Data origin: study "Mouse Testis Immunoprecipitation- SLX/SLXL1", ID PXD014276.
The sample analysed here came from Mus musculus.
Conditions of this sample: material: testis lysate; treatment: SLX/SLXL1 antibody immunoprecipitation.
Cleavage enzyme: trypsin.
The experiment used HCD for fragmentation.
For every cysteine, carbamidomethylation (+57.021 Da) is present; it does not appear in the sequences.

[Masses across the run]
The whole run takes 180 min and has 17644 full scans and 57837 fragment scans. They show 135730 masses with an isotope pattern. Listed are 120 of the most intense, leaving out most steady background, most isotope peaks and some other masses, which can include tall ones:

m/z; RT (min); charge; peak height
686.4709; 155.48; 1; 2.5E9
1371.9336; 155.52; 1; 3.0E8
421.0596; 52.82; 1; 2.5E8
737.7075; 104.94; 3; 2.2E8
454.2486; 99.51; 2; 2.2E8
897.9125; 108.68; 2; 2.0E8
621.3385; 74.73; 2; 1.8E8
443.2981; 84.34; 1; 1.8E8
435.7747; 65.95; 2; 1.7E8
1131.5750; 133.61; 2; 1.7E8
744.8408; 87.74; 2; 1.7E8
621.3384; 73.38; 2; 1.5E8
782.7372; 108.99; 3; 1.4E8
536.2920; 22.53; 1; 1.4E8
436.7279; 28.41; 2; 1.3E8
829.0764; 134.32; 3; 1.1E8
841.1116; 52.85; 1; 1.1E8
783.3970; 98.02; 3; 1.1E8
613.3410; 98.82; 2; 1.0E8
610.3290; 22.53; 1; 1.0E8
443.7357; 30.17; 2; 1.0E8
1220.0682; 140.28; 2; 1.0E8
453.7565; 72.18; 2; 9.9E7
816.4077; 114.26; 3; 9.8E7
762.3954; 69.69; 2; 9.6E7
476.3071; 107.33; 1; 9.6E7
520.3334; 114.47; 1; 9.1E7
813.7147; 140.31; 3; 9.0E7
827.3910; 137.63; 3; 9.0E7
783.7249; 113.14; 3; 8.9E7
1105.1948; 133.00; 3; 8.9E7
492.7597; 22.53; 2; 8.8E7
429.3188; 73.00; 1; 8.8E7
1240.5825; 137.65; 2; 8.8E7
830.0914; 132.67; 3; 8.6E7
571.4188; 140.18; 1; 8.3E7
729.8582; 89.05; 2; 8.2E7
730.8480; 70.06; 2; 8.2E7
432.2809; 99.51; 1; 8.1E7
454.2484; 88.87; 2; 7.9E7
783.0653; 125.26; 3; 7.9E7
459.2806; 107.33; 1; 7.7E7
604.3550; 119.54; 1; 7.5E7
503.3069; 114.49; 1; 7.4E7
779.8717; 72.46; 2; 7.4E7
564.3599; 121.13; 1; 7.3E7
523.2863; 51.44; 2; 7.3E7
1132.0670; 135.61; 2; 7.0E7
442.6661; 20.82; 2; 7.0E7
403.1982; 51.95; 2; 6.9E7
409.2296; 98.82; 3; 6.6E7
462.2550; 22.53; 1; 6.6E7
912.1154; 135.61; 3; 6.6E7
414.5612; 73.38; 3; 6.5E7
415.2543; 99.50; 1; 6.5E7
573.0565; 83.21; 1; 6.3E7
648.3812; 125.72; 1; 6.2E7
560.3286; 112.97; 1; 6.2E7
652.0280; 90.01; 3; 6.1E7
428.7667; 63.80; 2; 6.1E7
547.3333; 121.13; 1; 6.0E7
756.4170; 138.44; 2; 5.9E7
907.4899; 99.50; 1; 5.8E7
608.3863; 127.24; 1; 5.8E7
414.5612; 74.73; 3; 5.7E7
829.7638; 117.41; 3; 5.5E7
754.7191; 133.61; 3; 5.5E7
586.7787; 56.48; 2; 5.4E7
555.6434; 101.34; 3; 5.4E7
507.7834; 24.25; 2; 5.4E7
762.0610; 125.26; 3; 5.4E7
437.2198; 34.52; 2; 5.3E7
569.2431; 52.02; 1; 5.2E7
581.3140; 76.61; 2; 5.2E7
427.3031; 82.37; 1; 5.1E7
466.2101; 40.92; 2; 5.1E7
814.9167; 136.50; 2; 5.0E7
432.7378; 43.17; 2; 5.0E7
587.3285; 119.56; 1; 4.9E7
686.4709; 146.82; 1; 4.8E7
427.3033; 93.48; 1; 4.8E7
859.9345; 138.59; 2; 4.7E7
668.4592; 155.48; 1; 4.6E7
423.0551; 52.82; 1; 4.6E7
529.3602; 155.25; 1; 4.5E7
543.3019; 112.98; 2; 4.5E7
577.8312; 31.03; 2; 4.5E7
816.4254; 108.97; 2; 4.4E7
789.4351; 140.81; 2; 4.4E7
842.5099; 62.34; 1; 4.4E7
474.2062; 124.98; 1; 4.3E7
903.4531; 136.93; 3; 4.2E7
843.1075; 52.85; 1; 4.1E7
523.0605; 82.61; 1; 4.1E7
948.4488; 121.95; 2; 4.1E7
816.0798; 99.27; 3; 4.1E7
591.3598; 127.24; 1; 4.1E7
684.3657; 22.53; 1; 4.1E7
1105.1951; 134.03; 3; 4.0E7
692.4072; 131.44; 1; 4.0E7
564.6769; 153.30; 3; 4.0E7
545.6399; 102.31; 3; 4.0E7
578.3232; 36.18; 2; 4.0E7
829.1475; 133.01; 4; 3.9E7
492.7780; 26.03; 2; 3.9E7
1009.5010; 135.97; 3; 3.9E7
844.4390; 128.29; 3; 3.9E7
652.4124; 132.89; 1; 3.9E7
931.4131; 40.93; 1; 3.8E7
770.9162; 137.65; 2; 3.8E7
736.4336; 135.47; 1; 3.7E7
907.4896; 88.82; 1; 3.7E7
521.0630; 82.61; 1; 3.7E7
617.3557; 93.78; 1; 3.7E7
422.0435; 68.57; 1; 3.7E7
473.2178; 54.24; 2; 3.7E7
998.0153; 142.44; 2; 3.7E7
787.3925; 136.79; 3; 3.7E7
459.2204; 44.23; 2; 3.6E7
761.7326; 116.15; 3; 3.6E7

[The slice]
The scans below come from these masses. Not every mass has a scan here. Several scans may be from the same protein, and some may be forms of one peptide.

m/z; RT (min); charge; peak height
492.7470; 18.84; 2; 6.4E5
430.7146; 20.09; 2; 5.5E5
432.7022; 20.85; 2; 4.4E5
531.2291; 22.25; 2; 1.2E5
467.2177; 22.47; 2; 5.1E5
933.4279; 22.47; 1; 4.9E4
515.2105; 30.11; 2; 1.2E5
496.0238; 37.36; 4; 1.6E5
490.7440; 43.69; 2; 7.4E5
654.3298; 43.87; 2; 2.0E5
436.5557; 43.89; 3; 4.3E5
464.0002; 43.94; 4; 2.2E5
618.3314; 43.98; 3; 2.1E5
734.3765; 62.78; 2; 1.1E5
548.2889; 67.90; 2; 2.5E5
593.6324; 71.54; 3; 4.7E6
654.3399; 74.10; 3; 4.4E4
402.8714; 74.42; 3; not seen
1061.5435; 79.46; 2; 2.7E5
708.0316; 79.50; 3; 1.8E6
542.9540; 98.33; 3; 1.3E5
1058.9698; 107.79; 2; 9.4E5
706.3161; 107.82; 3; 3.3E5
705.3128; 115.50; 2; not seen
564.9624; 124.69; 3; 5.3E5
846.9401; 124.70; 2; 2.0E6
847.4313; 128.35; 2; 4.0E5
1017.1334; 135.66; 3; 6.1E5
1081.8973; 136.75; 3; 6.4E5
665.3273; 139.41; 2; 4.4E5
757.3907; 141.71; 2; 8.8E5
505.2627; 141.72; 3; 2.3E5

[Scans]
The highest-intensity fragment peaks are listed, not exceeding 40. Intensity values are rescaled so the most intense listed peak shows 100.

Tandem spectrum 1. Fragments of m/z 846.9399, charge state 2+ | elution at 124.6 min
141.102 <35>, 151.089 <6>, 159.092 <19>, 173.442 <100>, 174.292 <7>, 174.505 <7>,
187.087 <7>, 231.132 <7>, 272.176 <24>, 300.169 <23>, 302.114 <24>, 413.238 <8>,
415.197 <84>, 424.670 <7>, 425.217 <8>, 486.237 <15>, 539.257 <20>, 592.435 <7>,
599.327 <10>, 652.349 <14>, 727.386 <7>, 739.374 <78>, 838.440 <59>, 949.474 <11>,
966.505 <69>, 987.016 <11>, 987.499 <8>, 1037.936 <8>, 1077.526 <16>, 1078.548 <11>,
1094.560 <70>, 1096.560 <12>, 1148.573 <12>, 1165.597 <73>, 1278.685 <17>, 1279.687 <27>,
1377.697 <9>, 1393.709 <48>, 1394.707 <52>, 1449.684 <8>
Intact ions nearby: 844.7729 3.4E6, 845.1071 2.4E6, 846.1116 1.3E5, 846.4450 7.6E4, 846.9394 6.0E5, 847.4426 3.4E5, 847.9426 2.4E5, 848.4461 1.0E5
Marked peaks: {"y3": 425.217, "y4": 539.257, "y5": 652.349, "y6": 739.374, "y7": 838.440, "y8": 966.505, "y9": 1094.560, "y10": 1165.597, "y11": 1278.685, "y12": 1393.709, "b2": 300.169, "b3": 415.197, "b5": 599.327, "b6": 727.386, "y8-NH3": 949.474, "y9-NH3": 1077.526, "y10-NH3": 1148.573, "a2": 272.176, "WD internal": 302.114, "WDLA internal": 486.237, "immonium W": 159.092, "y12 iso1": 1394.707}
Proposed peptides:
* IWDLAQQVSLNSYR: 0.99

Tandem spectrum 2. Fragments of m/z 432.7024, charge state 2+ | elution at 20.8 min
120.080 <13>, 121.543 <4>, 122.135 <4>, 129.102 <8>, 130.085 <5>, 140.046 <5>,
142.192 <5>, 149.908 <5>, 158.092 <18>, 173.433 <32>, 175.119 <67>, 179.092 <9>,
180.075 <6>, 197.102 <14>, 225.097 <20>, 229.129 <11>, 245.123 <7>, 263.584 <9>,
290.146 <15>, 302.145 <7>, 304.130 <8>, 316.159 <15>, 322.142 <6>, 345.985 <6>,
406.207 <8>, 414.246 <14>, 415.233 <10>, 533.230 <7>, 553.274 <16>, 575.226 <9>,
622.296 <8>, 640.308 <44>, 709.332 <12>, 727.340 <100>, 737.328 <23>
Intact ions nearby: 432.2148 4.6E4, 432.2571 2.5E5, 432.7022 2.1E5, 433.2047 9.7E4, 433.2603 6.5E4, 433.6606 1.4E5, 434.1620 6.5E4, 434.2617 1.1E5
Marked peaks: {"y1": 175.119, "y4": 406.207, "y5": 553.274, "y6": 640.308, "y7": 727.340, "b2": 225.097, "y1-NH3": 158.092, "y2-NH3": 245.123, "y3-NH3": 302.145, "y6-H2O": 622.296, "y7-H2O": 709.332, "a2": 197.102, "SSF-H2O internal": 304.130, "SSF internal": 322.142, "immonium F": 120.080}
Proposed peptides:
* HSSFSGSR: 0.99

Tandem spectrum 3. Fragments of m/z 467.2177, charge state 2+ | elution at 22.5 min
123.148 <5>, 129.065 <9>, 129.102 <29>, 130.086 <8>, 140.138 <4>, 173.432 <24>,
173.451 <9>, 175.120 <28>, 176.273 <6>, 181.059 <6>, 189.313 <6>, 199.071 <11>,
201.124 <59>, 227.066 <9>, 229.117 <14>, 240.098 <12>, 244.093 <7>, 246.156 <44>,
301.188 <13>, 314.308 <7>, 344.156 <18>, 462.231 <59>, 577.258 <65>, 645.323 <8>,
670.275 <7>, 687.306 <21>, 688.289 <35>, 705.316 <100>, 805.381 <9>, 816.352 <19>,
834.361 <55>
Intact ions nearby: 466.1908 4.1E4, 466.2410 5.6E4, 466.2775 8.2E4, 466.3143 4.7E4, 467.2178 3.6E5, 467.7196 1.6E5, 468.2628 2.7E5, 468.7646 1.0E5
Marked peaks: {"y1": 175.120, "y2": 246.156, "y4": 462.231, "y5": 577.258, "y6": 705.316, "y7": 834.361, "b2": 229.117, "y6-H2O": 687.306, "y6-H2O++": 344.156, "y7-H2O": 816.352, "b6-H2O": 670.275, "a2": 201.124, "QD internal": 244.093}
Proposed peptides:
* VEQDSEAR: 0.99

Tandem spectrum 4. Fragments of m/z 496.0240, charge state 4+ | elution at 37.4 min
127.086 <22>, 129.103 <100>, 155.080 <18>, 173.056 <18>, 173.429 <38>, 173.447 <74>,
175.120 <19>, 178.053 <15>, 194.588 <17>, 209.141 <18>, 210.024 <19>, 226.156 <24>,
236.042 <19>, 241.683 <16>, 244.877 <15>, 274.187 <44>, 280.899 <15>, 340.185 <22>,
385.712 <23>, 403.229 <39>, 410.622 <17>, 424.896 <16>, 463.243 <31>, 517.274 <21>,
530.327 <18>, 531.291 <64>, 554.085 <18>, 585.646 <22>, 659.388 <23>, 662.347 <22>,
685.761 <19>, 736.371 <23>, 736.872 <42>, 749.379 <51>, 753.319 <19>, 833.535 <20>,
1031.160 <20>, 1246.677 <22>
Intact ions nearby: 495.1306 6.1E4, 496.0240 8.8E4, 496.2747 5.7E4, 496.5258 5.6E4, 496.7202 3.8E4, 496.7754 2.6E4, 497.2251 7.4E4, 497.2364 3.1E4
Marked peaks: {"y1": 175.120, "y2": 274.187, "y3": 403.229, "y4": 531.291, "y5": 659.388, "y12++": 736.371, "y6-NH3++": 385.712, "PEL internal": 340.185, "y12++ iso1": 736.872}
Proposed peptides:
* KVGPKPELTEDQKQEVR: 0.90

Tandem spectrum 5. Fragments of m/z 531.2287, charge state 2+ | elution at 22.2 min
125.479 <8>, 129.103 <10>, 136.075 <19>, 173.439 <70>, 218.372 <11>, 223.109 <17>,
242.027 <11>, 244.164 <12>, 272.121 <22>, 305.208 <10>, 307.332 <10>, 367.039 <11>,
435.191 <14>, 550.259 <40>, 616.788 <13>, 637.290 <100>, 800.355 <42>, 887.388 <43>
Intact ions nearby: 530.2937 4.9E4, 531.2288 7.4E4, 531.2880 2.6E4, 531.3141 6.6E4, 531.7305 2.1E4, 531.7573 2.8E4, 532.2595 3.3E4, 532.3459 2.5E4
Marked peaks: {"y6": 550.259, "y7": 637.290, "y8": 800.355, "y9": 887.388, "y9-H2O++": 435.191, "immonium Y": 136.075}
Proposed peptides:
* SSSYSGSGSSR: 0.90

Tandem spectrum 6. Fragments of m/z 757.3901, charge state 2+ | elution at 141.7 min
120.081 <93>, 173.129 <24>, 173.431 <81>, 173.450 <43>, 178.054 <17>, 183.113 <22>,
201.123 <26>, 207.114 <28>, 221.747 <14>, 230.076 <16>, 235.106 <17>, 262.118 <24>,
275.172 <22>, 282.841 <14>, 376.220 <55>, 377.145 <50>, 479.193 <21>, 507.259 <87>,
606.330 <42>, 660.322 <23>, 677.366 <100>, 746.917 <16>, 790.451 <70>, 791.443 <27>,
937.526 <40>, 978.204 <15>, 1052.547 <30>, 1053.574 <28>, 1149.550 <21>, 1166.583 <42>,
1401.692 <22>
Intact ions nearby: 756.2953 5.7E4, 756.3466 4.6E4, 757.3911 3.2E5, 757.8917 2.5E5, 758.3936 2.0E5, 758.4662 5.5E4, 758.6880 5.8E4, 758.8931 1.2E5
Marked peaks: {"y2": 275.172, "y3": 376.220, "y4": 507.259, "y5": 606.330, "y6": 677.366, "y7": 790.451, "y8": 937.526, "y9": 1052.547, "y10": 1166.583, "b2": 201.123, "b2-H2O": 183.113, "a2": 173.129, "SF-CO internal": 207.114, "ND internal": 230.076, "SF internal": 235.106, "FN internal": 262.118, "FND internal": 377.145, "immonium F": 120.081}
Proposed peptides:
* ISFNDFLAVMTQK: 0.99

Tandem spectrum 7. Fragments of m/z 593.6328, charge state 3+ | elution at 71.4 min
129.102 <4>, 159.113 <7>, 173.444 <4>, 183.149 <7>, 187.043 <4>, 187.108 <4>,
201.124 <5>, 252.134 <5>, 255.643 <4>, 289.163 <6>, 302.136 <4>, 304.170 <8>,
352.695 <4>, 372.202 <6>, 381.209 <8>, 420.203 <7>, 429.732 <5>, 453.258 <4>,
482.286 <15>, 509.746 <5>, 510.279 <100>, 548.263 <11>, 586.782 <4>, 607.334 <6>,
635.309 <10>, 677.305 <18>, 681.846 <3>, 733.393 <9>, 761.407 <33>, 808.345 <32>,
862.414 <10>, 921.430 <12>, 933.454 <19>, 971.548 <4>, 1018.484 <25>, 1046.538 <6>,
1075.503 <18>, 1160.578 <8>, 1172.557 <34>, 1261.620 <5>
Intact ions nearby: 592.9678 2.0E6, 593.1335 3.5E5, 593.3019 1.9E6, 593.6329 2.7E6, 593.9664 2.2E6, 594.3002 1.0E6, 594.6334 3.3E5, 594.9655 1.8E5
Marked peaks: no ion series assigned
Proposed peptides: no peptide assigned

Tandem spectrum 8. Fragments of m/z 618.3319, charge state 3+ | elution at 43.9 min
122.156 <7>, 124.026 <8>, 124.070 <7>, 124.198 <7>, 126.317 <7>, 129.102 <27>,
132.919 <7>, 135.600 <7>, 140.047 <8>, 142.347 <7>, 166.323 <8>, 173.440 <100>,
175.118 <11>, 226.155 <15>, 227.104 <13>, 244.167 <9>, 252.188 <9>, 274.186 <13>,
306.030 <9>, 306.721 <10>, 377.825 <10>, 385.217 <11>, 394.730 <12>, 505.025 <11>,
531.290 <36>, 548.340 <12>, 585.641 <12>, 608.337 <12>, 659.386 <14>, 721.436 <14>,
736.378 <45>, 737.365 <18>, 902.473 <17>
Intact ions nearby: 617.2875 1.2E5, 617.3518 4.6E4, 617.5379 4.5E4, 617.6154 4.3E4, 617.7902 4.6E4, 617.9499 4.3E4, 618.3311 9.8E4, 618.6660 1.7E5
Against scan 4, this peptide measures about 128.09 Da lighter. Shared peaks include that scan's y1, y2, y4, y5 and y12++.
Marked peaks: {"y1": 175.118, "y2": 274.186, "y4": 531.290, "y5": 659.386, "y7": 902.473, "y12++": 736.378, "b6": 608.337, "b7": 721.436, "y3-H2O": 385.217, "a2": 129.102, "a3": 226.155, "PE internal": 227.104}
Proposed peptides:
* VGPKPELTEDQKQEVR: 0.99

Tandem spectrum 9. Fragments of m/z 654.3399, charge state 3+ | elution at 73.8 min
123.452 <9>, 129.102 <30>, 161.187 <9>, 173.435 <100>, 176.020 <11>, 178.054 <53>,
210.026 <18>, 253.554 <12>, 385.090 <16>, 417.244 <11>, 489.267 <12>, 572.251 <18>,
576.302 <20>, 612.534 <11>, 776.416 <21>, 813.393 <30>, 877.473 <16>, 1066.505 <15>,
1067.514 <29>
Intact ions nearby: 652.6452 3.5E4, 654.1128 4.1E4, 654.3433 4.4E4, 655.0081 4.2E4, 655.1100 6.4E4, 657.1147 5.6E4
Marked peaks: no ion series assigned
Proposed peptides: not identified

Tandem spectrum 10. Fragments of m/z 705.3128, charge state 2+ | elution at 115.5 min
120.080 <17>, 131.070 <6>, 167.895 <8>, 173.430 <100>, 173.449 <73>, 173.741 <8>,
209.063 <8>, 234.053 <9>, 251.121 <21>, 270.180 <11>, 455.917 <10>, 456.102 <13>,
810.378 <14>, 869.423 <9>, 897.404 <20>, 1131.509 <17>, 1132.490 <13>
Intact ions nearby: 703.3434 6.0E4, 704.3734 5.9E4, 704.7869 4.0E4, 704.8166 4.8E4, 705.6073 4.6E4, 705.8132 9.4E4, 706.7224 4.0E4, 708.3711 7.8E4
Marked peaks: {"y7": 810.378, "y8": 897.404, "y10": 1131.509, "a2": 251.121, "immonium F": 120.080}
Proposed peptides:
* MFSFSGFDTTNR: 0.90

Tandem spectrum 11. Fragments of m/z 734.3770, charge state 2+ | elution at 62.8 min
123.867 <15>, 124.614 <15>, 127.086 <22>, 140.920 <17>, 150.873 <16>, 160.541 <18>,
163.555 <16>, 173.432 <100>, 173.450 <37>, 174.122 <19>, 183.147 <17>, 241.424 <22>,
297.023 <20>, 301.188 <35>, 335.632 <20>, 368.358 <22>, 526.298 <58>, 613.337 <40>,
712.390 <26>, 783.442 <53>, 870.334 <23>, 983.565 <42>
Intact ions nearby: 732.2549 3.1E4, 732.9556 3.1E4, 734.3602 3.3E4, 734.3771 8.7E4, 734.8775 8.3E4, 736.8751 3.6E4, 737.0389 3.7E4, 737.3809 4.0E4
Marked peaks: {"y3": 301.188, "y6": 526.298, "y7": 613.337, "y8": 712.390, "y9": 783.442, "y11": 983.565, "a2": 127.086}
Proposed peptides:
* GPSQDSLAVSPAGPGK: 0.90

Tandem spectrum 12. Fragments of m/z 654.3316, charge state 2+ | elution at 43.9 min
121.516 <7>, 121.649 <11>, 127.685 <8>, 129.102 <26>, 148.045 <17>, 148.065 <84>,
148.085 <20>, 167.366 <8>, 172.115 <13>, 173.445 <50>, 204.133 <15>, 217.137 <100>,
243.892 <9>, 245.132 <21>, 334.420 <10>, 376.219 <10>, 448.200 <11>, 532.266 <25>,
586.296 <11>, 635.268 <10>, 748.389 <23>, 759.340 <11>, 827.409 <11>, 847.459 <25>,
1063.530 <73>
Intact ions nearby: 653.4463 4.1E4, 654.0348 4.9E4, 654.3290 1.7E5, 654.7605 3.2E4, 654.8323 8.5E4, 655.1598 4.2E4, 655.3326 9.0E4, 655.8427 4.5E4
Marked peaks: {"y2": 204.133, "y4": 376.219, "y7": 748.389, "y8": 847.459, "y10": 1063.530, "y10++": 532.266, "b2": 245.132, "y1-H2O": 129.102, "a2": 217.137}
Proposed peptides:
* MISEVDKEATGK: 0.90

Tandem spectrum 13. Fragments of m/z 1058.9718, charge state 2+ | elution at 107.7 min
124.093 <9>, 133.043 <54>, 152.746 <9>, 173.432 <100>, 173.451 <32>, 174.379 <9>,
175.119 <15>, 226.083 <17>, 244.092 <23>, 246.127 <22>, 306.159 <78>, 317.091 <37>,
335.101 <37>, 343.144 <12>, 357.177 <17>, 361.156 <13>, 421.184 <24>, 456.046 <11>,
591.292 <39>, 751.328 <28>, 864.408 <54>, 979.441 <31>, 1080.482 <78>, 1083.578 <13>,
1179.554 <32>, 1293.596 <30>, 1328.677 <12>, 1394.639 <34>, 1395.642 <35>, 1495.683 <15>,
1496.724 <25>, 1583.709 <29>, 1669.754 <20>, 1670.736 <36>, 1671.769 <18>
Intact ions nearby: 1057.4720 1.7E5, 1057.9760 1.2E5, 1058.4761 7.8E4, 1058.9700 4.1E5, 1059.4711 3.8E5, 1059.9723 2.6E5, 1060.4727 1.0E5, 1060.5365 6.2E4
Marked peaks: {"y1": 175.119, "y2": 306.159, "y3": 421.184, "y5": 591.292, "y6": 751.328, "y7": 864.408, "y8": 979.441, "y9": 1080.482, "y10": 1179.554, "y11": 1293.596, "y12": 1394.639, "y13": 1495.683, "y15": 1669.754, "b3": 335.101, "b3-H2O": 317.091, "SCI-H2O internal": 343.144, "SCI internal": 361.156, "immonium C(cam)": 133.043, "y12 iso1": 1395.642}
Proposed peptides:
* SSCISSTTNVTDLCGLDMR: 0.99

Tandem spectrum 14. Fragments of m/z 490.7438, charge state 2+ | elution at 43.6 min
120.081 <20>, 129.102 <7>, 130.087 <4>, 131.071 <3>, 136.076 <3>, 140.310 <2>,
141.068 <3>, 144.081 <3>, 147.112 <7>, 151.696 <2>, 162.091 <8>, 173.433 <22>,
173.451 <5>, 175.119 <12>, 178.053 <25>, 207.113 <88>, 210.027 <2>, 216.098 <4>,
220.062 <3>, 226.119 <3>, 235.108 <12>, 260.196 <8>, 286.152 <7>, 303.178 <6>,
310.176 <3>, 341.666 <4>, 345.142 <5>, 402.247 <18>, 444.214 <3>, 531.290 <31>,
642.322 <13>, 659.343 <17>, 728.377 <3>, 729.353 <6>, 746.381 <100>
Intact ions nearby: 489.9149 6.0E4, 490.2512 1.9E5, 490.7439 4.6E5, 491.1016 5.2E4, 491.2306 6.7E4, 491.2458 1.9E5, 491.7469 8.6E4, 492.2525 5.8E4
Marked peaks: {"y1": 175.119, "y2": 303.178, "y3": 402.247, "y4": 531.290, "y5": 659.343, "y6": 746.381, "b2": 235.108, "y2-NH3": 286.152, "y5-NH3": 642.322, "y6-H2O": 728.377, "y6-NH3": 729.353, "a2": 207.113, "SQ internal": 216.098, "SQE internal": 345.142, "SQEV internal": 444.214, "immonium F": 120.081}
Proposed peptides:
* SFSQEVQR: 0.99

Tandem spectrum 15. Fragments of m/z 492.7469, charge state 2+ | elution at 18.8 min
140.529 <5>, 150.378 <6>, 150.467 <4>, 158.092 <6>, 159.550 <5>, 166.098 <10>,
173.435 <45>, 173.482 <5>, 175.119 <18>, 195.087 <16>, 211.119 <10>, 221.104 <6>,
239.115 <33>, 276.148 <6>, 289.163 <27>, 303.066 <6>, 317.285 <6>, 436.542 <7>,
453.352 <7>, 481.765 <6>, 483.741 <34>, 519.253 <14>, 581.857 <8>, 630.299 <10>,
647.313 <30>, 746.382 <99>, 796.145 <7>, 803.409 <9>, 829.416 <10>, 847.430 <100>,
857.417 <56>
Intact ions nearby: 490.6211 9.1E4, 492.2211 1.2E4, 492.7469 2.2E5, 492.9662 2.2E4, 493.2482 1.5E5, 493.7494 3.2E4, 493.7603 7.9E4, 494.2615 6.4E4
Marked peaks: {"y1": 175.119, "y2": 289.163, "y4": 519.253, "y5": 647.313, "y6": 746.382, "y7": 847.430, "b2": 239.115, "y1-NH3": 158.092, "y7-H2O": 829.416, "b2-H2O": 221.104, "a2": 211.119, "p-H2O++": 483.741}
Proposed peptides:
* HTVQTENR: 0.99

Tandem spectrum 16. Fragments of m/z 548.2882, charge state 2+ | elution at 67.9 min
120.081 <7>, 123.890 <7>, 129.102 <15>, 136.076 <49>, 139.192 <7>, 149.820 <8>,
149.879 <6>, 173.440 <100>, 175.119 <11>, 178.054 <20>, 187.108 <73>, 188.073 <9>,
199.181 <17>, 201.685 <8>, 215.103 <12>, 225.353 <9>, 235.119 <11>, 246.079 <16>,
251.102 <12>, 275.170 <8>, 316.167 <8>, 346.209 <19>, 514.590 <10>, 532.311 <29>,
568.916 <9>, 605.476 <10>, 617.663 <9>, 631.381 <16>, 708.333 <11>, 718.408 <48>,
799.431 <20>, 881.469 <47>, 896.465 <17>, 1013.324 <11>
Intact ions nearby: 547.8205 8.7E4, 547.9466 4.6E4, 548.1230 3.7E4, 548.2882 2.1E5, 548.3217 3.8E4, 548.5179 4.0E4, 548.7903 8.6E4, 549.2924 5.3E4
Marked peaks: {"y2": 275.170, "y3": 346.209, "y5": 532.311, "y6": 631.381, "y7": 718.408, "y8": 881.469, "b2": 215.103, "y1-H2O": 129.102, "a2": 187.108, "YS internal": 251.102, "immonium Y": 136.076}
Proposed peptides:
* DVYSVSVAQK: 0.99

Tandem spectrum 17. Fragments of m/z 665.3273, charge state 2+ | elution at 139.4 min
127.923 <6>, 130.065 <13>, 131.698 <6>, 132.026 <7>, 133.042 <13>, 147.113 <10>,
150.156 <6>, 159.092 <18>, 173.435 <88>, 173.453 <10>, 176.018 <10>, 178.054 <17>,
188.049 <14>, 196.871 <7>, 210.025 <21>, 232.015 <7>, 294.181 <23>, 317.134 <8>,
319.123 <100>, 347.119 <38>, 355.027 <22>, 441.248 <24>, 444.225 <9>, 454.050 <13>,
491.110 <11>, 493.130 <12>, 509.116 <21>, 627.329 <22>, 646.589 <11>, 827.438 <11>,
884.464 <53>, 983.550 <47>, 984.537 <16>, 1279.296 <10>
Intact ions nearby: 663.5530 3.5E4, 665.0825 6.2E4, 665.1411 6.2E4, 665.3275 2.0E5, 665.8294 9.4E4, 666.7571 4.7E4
Marked peaks: {"y1": 147.113, "y2": 294.181, "y3": 441.248, "y4": 627.329, "y6": 827.438, "y7": 884.464, "y8": 983.550, "b2": 347.119, "a1": 133.042, "a2": 319.123, "GSLW internal": 444.225, "immonium W": 159.092}
Proposed peptides:
* CWVGSLWFFK: 0.99

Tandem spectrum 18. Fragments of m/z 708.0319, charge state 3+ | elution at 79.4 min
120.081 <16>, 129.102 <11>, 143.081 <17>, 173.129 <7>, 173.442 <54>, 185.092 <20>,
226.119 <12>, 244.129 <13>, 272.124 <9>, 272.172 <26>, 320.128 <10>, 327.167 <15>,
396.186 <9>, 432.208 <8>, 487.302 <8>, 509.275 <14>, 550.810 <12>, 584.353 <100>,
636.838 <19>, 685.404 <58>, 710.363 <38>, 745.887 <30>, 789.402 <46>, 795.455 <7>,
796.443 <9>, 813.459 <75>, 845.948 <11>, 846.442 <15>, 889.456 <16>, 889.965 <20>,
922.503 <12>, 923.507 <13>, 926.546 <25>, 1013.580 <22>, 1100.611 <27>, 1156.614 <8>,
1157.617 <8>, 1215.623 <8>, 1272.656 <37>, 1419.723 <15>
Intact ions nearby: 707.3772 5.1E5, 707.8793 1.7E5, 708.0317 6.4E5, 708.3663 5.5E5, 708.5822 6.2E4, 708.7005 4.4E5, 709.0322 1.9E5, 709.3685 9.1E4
Marked peaks: {"y2": 272.172, "y4": 487.302, "y5": 584.353, "y6": 685.404, "y7": 813.459, "y8": 926.546, "y9": 1013.580, "y10": 1100.611, "y10++": 550.810, "y11": 1215.623, "y12": 1272.656, "y12++": 636.838, "y13": 1419.723, "y13++": 710.363, "y14++": 745.887, "y15++": 789.402, "y16++": 845.948, "y17++": 889.456, "b2": 143.081, "b3": 244.129, "b5": 432.208, "y7-H2O": 795.455, "y7-NH3": 796.443, "b3-H2O": 226.119, "b4-H2O": 327.167, "PS internal": 185.092, "FGD internal": 320.128, "immonium F": 120.081, "y16++ iso1": 846.442}
Proposed peptides:
* AATTSLSAFGDSSIQTPSKPR: 0.99

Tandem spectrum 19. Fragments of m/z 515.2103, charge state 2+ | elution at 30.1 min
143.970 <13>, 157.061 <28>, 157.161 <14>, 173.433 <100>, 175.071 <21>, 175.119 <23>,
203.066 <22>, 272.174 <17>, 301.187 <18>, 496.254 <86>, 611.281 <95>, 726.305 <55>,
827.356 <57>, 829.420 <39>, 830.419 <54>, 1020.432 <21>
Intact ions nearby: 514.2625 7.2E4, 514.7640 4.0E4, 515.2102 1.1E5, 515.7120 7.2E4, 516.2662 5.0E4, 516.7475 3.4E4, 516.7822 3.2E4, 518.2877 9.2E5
Marked peaks: {"y1": 175.119, "y4": 496.254, "y5": 611.281, "y6": 726.305, "y7": 827.356, "b2": 203.066, "a2": 175.071}
Proposed peptides:
* SDTDDGTYR: 0.99

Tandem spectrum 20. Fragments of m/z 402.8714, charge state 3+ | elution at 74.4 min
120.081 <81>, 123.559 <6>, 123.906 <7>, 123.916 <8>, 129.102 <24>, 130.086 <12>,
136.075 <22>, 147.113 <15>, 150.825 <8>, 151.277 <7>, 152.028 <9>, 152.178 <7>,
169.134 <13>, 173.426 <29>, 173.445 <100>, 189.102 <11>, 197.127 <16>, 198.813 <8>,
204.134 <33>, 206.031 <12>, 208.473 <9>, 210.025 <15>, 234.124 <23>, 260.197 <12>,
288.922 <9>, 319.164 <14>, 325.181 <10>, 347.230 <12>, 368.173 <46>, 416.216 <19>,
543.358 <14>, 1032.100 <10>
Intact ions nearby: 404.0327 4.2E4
Marked peaks: {"y1": 147.113, "y2": 204.134, "y3": 319.164, "y4": 416.216, "b3": 368.173, "y1-H2O": 129.102, "y1-NH3": 130.086, "immonium F": 120.081, "immonium Y": 136.075}
Proposed peptides:
* MVHYLFPDGK: 0.99

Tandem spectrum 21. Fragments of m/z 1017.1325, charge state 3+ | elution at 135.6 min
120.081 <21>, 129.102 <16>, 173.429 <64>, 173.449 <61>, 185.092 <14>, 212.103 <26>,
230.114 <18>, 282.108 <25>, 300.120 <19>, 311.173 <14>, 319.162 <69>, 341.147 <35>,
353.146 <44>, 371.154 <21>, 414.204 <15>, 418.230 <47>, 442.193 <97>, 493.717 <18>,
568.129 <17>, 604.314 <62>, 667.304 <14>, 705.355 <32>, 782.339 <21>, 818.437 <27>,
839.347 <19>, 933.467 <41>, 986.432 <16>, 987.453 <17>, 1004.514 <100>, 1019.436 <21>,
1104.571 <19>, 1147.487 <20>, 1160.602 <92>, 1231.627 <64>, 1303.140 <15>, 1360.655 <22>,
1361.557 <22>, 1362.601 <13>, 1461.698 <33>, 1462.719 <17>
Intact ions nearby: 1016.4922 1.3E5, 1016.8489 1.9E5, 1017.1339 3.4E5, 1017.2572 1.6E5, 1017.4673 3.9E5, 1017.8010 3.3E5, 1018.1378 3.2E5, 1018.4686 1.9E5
Marked peaks: {"y3": 319.162, "y4": 418.230, "y5": 604.314, "y6": 705.355, "y7": 818.437, "y8": 933.467, "y9": 1004.514, "y11": 1160.602, "y12": 1231.627, "y13": 1360.655, "y14": 1461.698, "b3": 300.120, "b4": 371.154, "b5": 442.193, "b8": 782.339, "b9": 839.347, "b10": 986.432, "b14": 1361.557, "y1-H2O": 129.102, "b3-H2O": 282.108, "b4-H2O": 353.146, "a2": 185.092, "PN internal": 212.103, "QT internal": 230.114, "PNE internal": 341.147, "immonium F": 120.081}
Proposed peptides:
* DPSAAPNEGFCSAGVQTEAGVADLTWVGDK: 0.99

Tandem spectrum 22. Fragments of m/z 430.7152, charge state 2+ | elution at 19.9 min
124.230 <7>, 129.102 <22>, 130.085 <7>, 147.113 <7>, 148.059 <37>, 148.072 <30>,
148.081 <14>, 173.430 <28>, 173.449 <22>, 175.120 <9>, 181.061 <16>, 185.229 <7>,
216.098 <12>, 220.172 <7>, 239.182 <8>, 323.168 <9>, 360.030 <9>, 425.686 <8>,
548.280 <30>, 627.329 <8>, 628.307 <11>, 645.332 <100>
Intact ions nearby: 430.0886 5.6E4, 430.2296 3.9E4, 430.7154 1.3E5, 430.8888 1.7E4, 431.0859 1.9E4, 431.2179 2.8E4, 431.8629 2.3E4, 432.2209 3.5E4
Marked peaks: {"y1": 175.120, "y5": 548.280, "y6": 645.332, "y6++": 323.168, "b2": 216.098, "y6-H2O": 627.329, "y6-NH3": 628.307}
Proposed peptides:
* SQPTNASR: 0.90

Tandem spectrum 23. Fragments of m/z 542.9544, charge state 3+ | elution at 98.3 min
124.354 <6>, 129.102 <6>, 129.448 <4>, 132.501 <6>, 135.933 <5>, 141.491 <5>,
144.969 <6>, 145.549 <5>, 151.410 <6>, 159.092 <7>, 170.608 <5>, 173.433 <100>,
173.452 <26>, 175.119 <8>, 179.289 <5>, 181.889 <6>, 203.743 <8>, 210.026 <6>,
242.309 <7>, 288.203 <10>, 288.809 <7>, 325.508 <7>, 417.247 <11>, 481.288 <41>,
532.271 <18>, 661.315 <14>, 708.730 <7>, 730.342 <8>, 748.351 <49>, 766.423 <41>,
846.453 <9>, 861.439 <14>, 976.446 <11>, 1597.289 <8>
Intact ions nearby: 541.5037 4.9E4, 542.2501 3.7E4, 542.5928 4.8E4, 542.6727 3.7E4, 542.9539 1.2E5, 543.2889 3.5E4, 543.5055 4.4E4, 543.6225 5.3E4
Marked peaks: {"y1": 175.119, "y2": 288.203, "y3": 417.247, "y4": 532.271, "y5": 661.315, "y6": 748.351, "y7": 861.439, "y8": 976.446, "b4": 481.288, "b7": 766.423, "y6-H2O": 730.342}
Proposed peptides:
* RLPNIGDLSEDEIR: 0.99

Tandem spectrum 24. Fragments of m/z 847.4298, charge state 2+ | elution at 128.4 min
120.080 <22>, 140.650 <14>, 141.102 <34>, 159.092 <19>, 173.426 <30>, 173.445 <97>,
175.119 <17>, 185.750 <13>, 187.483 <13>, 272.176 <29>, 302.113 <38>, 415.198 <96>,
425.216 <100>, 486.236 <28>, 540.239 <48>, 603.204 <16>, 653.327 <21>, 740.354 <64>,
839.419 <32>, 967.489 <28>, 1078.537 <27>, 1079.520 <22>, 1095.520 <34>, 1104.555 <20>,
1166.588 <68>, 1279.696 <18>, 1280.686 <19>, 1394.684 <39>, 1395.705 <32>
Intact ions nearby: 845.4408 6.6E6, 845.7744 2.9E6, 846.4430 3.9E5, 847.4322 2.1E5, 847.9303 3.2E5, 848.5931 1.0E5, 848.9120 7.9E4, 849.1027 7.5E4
Against scan 1, the neutral mass is about 0.98 Da heavier. The peaks in common include scan 1's b3 and y3. Moved by the same mass: scan 1's y4 to 540.239, y5 to 653.327, y6 to 740.354, y7 to 839.419, y8 to 967.489.
Marked peaks: {"y1": 175.119, "y3": 425.216, "y4": 540.239, "y5": 653.327, "y6": 740.354, "y7": 839.419, "y8": 967.489, "y10": 1166.588, "y12": 1394.684, "b3": 415.198, "y9-NH3": 1078.537, "a2": 272.176, "WD internal": 302.113, "WDLA internal": 486.236, "immonium W": 159.092}
Proposed peptides:
* IWDLAQQVSLN[Deamidated]SYR: 0.99

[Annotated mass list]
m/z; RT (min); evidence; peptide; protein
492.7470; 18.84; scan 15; HTVQTENR; Dnajb9
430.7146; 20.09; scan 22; SQPTNASR; Carmil1
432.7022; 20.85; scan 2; HSSFSGSR; Zc3h18
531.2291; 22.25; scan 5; SSSYSGSGSSR; Zc3h18
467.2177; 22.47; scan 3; VEQDSEAR; Lactb
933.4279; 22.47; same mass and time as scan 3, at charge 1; VEQDSEAR; Lactb
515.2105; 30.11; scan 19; SDTDDGTYR; RIKEN cDNA 1700029H14 gene (E9PY36)
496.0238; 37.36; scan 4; KVGPKPELTEDQKQEVR; Cetn1
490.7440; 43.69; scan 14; SFSQEVQR; Carmil1
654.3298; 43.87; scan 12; MISEVDKEATGK; Cetn1
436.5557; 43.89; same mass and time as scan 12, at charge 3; MISEVDKEATGK; Cetn1
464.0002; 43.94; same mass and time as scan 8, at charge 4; VGPKPELTEDQKQEVR; Cetn1
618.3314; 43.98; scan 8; VGPKPELTEDQKQEVR; Cetn1
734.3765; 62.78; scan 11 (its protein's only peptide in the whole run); GPSQDSLAVSPAGPGK; Mapkbp1 (rests on one peptide)
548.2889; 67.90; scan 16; DVYSVSVAQK; Dpcd
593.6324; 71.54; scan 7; unlabelled; -
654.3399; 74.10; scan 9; unlabelled; -
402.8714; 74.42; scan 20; MVHYLFPDGK; Dpcd
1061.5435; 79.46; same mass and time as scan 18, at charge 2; AATTSLSAFGDSSIQTPSKPR; Lrrc49 (or a close relative)
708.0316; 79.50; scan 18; AATTSLSAFGDSSIQTPSKPR; Lrrc49 (or a close relative)
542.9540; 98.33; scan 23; RLPNIGDLSEDEIR; RIKEN cDNA 1700029H14 gene (E9PY36)
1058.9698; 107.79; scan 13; SSCISSTTNVTDLCGLDMR; Lrrc49 (or a close relative)
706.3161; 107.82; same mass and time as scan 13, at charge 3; SSCISSTTNVTDLCGLDMR; Lrrc49 (or a close relative)
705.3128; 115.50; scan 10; MFSFSGFDTTNR; Dnajb9
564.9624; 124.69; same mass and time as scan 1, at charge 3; IWDLAQQVSLNSYR; Wdr77
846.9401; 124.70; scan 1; IWDLAQQVSLNSYR; Wdr77
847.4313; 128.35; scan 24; IWDLAQQVSLN[Deamidated]SYR; Wdr77
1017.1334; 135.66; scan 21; DPSAAPNEGFCSAGVQTEAGVADLTWVGDK; Wdr77
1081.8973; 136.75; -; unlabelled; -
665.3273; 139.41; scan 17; CWVGSLWFFK; Wdr77
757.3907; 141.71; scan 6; ISFNDFLAVMTQK; Cetn1
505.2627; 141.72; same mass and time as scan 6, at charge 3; ISFNDFLAVMTQK; Cetn1

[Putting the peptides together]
- Scans 1, 17, 21 and 24: 3 peptides of Methylosome protein WDR77 (Wdr77, Q99J09). These scans cover residues 53-92 and 151-164 of its 342 residues.
- Scans 2 and 5: 2 peptides of Zinc finger CCCH domain-containing protein 18 (Zc3h18, Q0P678). These scans cover residues 557-567 and 585-592 of its 948 residues.
- Scans 4, 6, 8 and 12: 4 peptides of Centrin-1 (Cetn1, P41209). These scans cover residues 18-34 and 72-96 of its 172 residues.
- Scans 10 and 15: 2 peptides of DnaJ homolog subfamily B member 9 (Dnajb9, Q9QYI6). These scans cover residues 175-194 of its 222 residues.
- Scans 13 and 18: 2 peptides of Isoform 2 of Leucine-rich repeat-containing protein 49 (Lrrc49, Q91YK0-2). These scans cover residues 78-117 of its 752 residues. Each could also come from a close relative.
- Scans 14 and 22: 2 peptides of Uncharacterized protein (Carmil1, Q9CTA1). These scans cover residues 16-23 and 65-72 of its 113 residues.
- Scans 16 and 20: 2 peptides of Protein DPCD (Dpcd, Q8BPA8). These scans cover residues 25-34 and 114-123 of its 203 residues.
- Scans 19 and 23: 2 peptides of RIKEN cDNA 1700029H14 gene (1700029H14Rik, E9PY36). These scans cover residues 74-82 and 179-192 of its 240 residues.